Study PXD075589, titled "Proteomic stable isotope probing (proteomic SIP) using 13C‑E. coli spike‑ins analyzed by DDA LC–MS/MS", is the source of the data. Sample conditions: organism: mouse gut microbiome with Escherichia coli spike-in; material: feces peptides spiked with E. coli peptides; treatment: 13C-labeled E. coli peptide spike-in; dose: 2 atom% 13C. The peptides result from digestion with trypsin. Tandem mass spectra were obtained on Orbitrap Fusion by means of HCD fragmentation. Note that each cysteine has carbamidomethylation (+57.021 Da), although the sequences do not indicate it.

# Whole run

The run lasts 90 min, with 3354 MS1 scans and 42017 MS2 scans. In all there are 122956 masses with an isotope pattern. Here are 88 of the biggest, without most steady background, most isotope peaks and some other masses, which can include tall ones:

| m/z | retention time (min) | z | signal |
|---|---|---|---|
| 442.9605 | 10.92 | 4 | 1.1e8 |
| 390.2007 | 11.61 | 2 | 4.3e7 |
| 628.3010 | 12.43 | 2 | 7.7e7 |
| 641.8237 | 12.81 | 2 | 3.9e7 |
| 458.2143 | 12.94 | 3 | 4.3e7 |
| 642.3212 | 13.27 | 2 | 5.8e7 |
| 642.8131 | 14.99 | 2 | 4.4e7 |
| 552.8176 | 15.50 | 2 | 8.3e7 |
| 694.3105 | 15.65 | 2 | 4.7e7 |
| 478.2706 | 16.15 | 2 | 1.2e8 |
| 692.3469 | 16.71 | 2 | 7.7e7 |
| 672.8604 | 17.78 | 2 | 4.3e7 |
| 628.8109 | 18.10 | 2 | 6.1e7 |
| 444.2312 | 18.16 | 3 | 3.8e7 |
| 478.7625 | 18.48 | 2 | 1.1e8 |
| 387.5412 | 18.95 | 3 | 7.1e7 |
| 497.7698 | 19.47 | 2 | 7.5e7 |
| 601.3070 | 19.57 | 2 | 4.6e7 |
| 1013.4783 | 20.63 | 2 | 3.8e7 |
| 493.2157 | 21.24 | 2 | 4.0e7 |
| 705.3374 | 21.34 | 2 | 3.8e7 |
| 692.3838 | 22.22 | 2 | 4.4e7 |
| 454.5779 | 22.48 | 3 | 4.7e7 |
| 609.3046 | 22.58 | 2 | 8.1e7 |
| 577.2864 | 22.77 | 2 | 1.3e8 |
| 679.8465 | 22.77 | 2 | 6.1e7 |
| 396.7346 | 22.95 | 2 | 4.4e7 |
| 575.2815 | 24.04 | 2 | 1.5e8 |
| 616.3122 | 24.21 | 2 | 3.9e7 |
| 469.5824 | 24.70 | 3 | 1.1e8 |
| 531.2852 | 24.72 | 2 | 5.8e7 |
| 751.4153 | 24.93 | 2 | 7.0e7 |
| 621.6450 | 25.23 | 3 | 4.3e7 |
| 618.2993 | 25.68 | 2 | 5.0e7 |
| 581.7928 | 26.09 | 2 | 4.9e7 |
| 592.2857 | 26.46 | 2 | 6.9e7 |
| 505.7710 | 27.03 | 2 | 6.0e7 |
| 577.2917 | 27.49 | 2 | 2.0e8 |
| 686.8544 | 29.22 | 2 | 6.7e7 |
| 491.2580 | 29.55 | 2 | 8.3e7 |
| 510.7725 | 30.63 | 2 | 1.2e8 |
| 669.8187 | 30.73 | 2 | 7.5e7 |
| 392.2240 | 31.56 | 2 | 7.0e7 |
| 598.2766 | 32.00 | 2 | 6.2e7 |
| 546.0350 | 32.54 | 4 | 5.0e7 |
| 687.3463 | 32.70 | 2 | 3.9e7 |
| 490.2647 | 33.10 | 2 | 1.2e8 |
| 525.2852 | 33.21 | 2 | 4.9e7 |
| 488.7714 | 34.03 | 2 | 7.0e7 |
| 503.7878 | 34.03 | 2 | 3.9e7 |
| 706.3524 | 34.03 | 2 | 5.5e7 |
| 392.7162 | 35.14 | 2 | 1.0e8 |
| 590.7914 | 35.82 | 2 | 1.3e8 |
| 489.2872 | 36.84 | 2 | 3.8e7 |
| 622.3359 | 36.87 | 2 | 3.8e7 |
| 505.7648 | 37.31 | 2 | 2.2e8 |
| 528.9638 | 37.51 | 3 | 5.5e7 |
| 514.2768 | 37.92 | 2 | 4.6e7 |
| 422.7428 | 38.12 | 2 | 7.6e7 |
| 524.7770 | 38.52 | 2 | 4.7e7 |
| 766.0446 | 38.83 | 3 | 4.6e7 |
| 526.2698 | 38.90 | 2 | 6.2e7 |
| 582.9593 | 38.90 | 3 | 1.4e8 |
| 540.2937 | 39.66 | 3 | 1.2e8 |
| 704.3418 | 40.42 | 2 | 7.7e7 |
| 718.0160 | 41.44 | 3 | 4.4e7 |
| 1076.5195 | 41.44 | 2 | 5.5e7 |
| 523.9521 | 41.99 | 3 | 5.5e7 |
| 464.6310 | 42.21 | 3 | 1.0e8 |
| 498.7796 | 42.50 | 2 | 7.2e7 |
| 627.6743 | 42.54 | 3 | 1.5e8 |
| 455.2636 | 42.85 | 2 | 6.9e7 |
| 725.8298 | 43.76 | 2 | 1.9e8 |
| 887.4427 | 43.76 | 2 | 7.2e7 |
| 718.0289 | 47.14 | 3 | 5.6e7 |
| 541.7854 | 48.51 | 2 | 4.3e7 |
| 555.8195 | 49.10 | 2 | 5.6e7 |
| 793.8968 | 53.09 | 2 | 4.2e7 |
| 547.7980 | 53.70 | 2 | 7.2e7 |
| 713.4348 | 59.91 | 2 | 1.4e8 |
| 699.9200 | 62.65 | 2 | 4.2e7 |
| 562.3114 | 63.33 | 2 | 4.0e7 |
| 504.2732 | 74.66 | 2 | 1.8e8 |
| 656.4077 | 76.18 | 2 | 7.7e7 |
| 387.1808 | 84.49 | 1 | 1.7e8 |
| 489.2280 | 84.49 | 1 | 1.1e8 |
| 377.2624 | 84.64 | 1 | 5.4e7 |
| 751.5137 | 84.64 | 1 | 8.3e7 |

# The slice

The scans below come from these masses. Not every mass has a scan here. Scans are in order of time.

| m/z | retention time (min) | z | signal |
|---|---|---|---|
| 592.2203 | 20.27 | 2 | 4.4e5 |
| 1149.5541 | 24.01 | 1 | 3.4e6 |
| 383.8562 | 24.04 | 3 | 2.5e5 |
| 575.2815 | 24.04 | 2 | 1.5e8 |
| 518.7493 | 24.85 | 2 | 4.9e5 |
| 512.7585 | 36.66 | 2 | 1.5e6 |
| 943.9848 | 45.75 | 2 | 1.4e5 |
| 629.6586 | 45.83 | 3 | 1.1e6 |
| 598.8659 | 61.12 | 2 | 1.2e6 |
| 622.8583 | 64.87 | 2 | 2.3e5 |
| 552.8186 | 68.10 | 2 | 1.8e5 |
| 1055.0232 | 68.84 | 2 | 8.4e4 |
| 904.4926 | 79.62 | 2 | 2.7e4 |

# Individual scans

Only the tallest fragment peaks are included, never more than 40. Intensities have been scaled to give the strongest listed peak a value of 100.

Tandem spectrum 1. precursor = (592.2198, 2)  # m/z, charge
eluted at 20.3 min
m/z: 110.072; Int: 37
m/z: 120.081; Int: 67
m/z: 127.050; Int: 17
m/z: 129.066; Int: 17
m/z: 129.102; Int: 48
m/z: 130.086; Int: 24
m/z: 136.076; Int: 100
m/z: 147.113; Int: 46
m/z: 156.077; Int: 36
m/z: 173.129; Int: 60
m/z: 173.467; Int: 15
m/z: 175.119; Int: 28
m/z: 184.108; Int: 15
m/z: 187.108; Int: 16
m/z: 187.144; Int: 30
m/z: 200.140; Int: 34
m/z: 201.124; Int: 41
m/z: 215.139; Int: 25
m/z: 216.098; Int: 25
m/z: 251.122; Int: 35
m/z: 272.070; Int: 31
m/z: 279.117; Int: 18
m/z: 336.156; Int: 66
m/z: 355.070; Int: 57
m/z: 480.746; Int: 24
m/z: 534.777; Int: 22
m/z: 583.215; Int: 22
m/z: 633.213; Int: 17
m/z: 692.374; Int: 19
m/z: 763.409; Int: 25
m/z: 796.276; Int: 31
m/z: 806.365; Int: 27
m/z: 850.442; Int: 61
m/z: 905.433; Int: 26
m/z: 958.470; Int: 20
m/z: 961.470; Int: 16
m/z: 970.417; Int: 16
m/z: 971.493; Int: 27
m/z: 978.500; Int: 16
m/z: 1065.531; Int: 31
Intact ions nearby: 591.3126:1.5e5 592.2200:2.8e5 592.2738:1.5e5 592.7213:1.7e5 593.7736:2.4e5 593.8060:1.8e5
Interpreted peaks: 110.072: immonium H | 136.076: immonium Y | 156.077: y1 | 272.070: b2-NH3 | 583.215: parent-H2O^2+ | 633.213: y5 | 796.276: y6
Candidates:
#1 QCVYDMCAH (prob. 70%)
#2 anything else (prob. 30%)

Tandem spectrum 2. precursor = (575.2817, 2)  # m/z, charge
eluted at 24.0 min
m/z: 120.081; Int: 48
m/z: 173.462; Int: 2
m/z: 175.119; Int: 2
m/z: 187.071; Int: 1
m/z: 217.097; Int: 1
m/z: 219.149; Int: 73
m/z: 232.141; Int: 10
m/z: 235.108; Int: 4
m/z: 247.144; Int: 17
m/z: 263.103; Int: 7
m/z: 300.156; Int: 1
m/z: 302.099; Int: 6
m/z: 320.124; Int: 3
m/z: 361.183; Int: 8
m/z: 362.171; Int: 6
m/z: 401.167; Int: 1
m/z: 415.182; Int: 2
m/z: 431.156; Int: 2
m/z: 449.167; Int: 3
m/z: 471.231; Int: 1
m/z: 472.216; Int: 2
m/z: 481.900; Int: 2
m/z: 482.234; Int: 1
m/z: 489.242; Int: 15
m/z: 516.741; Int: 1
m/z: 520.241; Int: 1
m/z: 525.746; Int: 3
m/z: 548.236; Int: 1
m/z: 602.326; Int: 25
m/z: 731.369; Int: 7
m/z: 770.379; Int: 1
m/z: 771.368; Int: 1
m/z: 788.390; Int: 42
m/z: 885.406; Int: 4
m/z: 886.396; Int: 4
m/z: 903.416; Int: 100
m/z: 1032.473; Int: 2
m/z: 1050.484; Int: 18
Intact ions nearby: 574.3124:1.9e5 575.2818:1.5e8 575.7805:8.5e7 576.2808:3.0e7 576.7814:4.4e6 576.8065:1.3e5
Interpreted peaks: 120.081: immonium F | 175.119: y1 | 187.071: GE internal | 219.149: a2 | 232.141: y2 | 235.108: FD-CO internal | 247.144: b2 | 263.103: FD internal | 300.156: GEL internal | 302.099: DGE internal | 320.124: FDG internal | 361.183: y3 | 362.171: b3 | 415.182: DGEL internal | 449.167: FDGE internal | 471.231: y4-H2O | 472.216: y4-NH3 | 489.242: y4 | 516.741: y9-H2O^2+ | 520.241: a5 | 525.746: y9^2+ | 548.236: b5 | 602.326: y5 | 731.369: y6 | 770.379: y7-H2O | 771.368: b7-H2O | 788.390: y7 | 885.406: y8-H2O | 886.396: y8-NH3 | 903.416: y8 | 1032.473: y9-H2O | 1050.484: y9
Candidates:
#1 VFDGELQEGR (prob. 99%)

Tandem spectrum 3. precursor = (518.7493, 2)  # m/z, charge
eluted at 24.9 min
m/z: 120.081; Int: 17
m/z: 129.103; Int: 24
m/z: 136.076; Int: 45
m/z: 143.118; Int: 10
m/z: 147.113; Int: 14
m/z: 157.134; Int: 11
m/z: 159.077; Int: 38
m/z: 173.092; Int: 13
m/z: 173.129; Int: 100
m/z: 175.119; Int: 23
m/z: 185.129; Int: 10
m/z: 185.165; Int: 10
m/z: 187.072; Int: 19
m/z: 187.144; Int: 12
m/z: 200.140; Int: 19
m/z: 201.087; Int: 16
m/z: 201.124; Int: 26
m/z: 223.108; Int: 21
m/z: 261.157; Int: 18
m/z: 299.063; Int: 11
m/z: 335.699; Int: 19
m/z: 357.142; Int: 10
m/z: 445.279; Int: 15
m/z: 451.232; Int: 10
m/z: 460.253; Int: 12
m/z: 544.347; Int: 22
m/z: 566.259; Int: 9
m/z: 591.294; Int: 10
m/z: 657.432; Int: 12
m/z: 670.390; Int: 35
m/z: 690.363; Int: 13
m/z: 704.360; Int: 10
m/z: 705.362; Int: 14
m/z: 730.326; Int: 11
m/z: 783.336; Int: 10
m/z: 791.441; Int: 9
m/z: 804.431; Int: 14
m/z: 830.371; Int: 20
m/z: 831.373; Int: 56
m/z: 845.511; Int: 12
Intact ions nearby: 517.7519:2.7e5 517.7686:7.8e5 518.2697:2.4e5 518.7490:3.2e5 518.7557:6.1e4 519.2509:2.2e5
Interpreted peaks: 175.119: y1 | 591.294: y5 | 690.363: y6
Candidates:
#1 CSVVEVMGR (prob. 90%)

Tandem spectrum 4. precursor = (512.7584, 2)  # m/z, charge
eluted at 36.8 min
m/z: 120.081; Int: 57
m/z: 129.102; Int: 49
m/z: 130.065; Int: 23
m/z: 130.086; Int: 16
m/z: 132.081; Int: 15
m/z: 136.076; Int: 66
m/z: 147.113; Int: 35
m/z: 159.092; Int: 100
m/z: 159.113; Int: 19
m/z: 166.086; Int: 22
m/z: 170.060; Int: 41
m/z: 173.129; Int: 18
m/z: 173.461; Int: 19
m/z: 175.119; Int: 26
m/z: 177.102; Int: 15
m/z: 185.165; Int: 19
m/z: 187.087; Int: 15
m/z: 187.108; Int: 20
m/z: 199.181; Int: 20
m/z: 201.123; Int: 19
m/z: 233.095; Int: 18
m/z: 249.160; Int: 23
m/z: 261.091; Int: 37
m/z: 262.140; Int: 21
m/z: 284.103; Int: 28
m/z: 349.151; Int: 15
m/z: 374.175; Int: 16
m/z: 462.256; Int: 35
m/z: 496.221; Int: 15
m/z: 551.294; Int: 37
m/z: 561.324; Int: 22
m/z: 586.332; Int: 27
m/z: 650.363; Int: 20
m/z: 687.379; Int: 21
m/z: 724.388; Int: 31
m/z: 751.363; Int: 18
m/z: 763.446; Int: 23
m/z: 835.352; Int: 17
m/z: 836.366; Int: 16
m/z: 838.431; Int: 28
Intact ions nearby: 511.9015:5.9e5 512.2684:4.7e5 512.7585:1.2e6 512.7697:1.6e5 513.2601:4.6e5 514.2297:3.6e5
Interpreted peaks: 129.102: y1-H2O | 130.086: y1-NH3 | 136.076: immonium Y | 147.113: y1 | 159.092: immonium W | 262.140: y2 | 284.103: b2-NH3 | 462.256: y4 | 561.324: y5 | 724.388: y6 | 838.431: y7
Candidates:
#1 WNYVSLDK (prob. 99%)

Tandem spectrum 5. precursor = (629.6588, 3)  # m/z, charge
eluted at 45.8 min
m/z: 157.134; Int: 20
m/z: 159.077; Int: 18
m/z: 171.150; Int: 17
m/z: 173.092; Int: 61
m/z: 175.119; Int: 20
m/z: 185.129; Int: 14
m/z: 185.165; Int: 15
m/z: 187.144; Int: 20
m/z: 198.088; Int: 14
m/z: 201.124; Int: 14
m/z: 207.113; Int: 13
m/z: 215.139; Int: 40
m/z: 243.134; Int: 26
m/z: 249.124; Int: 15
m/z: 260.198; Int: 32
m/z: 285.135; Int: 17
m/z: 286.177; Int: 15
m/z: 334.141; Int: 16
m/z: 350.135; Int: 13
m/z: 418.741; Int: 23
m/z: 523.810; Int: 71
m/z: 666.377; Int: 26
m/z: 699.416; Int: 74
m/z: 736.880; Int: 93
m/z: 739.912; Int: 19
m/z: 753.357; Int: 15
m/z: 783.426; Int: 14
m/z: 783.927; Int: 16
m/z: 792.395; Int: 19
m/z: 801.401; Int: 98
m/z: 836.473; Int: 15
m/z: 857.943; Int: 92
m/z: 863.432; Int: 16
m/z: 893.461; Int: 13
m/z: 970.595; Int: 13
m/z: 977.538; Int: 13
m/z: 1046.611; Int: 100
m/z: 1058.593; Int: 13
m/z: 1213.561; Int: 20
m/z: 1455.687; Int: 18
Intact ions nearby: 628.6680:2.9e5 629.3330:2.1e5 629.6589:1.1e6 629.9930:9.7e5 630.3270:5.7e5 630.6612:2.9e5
Interpreted peaks: 173.092: b2 | 260.198: y2 | 286.177: b3 | 736.880: y13^2+ | 792.395: y14-H2O^2+ | 801.401: y14^2+ | 857.943: y15^2+ | 893.461: y16^2+
Candidates:
#1 TALEGTRPGDNWSIELK (prob. 90%)

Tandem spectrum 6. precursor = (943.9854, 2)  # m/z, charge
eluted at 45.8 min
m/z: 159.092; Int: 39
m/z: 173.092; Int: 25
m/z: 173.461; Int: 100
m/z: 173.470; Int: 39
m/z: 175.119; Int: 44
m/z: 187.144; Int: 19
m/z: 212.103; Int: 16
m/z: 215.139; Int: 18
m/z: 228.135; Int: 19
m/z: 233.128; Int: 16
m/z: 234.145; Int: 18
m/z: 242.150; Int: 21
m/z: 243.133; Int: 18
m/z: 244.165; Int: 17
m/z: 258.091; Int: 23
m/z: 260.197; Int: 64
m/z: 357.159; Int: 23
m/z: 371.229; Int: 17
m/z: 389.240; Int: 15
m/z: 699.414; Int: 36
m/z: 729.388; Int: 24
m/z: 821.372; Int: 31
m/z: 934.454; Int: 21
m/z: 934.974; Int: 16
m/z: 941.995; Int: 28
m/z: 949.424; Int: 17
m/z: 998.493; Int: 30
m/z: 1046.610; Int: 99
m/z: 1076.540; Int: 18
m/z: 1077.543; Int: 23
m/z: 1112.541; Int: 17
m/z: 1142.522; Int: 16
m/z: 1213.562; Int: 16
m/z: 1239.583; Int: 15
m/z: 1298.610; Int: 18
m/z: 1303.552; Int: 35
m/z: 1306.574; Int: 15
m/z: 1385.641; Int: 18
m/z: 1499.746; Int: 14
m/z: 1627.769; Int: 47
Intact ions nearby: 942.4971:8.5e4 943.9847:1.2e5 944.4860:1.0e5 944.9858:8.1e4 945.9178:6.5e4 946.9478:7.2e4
Interpreted peaks: 159.092: immonium W | 173.092: b2 | 260.197: y2 | 371.229: y3-H2O | 389.240: y3 | 729.388: b7 | 934.974: parent-H2O^2+ | 998.493: b10 | 1112.541: b11 | 1298.610: b12 | 1385.641: b13 | 1627.769: b15
Candidates:
#1 TALEGTRPGDNWSIELK (prob. 99%)

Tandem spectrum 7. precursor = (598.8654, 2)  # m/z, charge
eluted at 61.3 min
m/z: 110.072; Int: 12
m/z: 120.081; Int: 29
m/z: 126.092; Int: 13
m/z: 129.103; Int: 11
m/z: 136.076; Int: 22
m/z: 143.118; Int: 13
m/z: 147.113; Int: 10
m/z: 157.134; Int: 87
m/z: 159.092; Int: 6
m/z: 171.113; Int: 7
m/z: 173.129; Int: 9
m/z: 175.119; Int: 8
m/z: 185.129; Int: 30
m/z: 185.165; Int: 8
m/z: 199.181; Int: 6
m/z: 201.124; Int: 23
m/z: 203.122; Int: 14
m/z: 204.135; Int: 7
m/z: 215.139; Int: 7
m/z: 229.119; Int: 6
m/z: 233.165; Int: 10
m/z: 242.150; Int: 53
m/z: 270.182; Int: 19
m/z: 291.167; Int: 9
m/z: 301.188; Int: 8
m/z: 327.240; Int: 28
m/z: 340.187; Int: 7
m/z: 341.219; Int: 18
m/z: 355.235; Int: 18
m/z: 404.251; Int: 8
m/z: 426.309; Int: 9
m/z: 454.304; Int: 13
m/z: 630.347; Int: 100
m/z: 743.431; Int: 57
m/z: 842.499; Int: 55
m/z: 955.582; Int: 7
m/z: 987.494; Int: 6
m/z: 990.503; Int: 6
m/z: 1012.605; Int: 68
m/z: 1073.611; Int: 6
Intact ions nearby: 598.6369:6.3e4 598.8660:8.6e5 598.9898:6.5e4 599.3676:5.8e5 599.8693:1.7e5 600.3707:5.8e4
Interpreted peaks: 129.103: y1-H2O | 143.118: IG-CO internal | 147.113: y1 | 157.134: a2 | 171.113: IG internal | 173.129: LS-CO internal | 185.129: b2 | 201.124: LS internal | 204.135: y2 | 242.150: b3 | 270.182: GLV internal | 291.167: y3 | 327.240: a4 | 340.187: IPE internal | 355.235: b4 | 404.251: y4 | 426.309: a5 | 454.304: b5 | 630.347: y6 | 743.431: y7 | 842.499: y8 | 955.582: y9 | 1012.605: y10
Candidates:
#1 AIGLVIPELSGK (prob. 99%)

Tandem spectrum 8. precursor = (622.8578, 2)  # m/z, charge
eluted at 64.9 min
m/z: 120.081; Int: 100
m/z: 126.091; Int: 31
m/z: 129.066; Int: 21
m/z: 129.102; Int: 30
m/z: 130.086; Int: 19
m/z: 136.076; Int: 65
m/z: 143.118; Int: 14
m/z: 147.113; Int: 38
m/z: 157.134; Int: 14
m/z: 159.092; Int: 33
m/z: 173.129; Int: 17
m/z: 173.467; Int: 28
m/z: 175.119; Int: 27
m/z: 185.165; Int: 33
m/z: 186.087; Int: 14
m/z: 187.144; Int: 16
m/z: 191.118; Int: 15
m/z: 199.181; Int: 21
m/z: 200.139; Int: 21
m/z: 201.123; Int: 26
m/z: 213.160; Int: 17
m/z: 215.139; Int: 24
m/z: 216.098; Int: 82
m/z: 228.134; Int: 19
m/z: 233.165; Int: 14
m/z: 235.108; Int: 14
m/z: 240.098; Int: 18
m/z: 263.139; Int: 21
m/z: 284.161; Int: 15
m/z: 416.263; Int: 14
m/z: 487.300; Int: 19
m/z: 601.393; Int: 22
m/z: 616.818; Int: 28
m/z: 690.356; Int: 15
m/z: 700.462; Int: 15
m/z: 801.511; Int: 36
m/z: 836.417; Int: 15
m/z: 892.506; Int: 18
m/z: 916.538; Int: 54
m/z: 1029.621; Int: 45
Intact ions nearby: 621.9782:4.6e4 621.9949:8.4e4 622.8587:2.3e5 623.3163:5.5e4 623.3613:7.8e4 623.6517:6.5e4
Interpreted peaks: 129.102: y1-H2O | 130.086: y1-NH3 | 147.113: y1 | 216.098: b2 | 601.393: y5 | 700.462: y6 | 801.511: y7 | 916.538: y8 | 1029.621: y9
Candidates:
#1 TNLDTVLEIVK (prob. 99%)

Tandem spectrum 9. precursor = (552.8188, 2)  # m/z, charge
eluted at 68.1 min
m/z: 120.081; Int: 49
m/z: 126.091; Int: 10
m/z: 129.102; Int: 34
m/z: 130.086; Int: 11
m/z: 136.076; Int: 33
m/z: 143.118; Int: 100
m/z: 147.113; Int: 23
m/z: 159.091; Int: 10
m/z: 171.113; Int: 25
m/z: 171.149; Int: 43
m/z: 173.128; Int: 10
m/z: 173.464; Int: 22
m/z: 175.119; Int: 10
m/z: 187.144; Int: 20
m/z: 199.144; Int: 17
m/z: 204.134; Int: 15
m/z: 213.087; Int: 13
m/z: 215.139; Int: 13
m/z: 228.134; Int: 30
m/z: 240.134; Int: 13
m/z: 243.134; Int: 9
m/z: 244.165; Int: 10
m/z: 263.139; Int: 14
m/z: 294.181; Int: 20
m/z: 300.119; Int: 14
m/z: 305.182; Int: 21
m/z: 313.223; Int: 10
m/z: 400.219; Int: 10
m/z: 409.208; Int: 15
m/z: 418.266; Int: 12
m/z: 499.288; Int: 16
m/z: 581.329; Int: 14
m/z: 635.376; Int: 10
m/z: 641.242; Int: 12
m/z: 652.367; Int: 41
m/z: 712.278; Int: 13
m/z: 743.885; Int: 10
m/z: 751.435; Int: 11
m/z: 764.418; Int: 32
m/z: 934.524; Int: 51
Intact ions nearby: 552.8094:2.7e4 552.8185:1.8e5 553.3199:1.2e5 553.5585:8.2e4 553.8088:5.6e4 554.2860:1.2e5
Interpreted peaks: 120.081: immonium F | 129.102: y1-H2O | 130.086: y1-NH3 | 143.118: a2 | 147.113: y1 | 171.113: b2 | 215.139: IE-CO internal | 228.134: b3 | 243.134: IE internal | 294.181: y2 | 409.208: y3 | 635.376: y5 | 764.418: y6 | 934.524: y8
Candidates:
#1 GIGIELIDFK (prob. 99%)

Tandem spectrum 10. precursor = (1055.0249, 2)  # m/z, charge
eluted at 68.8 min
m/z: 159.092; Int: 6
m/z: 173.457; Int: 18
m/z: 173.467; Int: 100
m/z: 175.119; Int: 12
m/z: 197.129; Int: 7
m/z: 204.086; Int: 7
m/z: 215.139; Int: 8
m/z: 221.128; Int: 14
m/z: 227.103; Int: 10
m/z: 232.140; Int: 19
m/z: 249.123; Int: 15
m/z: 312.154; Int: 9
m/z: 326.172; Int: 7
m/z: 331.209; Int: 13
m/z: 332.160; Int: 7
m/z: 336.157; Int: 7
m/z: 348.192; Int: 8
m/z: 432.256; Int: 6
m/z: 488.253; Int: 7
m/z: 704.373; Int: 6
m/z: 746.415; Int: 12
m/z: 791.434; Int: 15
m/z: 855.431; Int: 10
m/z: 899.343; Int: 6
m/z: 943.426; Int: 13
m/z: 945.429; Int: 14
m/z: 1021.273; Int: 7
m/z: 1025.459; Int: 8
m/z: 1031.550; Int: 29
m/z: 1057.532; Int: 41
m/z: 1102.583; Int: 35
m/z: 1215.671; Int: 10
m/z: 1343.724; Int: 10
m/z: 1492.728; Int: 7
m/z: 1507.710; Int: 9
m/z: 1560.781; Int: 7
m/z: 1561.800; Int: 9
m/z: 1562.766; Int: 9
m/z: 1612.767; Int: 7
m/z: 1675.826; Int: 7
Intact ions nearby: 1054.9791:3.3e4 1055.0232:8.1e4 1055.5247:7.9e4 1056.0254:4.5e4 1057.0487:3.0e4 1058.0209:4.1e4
Interpreted peaks: 175.119: y1 | 221.128: a2 | 232.140: y2 | 249.123: b2 | 331.209: y3 | 348.192: b3 | 746.415: y7 | 1031.550: y10 | 1102.583: y11 | 1215.671: y12 | 1343.724: y13 | 1560.781: y15
Candidates:
#1 TFVSNGCQIAGEVTNSIVGR (prob. 99%)

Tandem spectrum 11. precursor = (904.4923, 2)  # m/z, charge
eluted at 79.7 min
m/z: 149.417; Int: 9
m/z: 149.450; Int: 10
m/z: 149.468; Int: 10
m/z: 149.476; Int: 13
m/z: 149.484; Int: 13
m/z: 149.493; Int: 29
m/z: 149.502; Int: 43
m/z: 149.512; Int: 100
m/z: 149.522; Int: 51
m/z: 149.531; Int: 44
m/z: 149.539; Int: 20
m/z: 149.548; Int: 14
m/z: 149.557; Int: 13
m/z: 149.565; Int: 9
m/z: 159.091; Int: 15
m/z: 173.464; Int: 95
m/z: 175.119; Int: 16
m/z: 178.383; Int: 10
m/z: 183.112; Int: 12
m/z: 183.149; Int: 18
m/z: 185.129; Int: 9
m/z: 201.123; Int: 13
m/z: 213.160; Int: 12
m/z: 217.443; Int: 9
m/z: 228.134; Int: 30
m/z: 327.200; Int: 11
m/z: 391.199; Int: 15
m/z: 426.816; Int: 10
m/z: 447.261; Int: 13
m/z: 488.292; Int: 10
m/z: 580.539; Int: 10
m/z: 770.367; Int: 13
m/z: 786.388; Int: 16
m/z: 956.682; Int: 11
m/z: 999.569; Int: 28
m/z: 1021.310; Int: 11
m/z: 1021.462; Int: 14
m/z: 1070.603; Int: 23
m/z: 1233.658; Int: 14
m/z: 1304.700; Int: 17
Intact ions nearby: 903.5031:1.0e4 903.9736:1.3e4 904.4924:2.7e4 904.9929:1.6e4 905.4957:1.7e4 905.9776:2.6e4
Interpreted peaks: 175.119: y1 | 228.134: b2 | 391.199: b3 | 999.569: y9 | 1070.603: y10 | 1233.658: y11 | 1304.700: y12
Candidates:
#1 INYLAYAPEIAAVMLR (prob. 90%)

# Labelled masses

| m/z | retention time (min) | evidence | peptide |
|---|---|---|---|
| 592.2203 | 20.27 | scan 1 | QCVYDMCAH (uncertain) |
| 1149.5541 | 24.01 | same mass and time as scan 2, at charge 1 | VFDGELQEGR |
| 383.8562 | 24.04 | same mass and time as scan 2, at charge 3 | VFDGELQEGR |
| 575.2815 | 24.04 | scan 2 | VFDGELQEGR |
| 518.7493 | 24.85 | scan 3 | CSVVEVMGR |
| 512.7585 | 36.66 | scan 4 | WNYVSLDK |
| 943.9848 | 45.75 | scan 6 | TALEGTRPGDNWSIELK |
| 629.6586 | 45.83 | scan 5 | TALEGTRPGDNWSIELK |
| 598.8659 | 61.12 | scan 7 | AIGLVIPELSGK |
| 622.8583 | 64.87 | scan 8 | TNLDTVLEIVK |
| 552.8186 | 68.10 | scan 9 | GIGIELIDFK |
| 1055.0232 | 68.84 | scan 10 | TFVSNGCQIAGEVTNSIVGR |
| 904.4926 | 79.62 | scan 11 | INYLAYAPEIAAVMLR |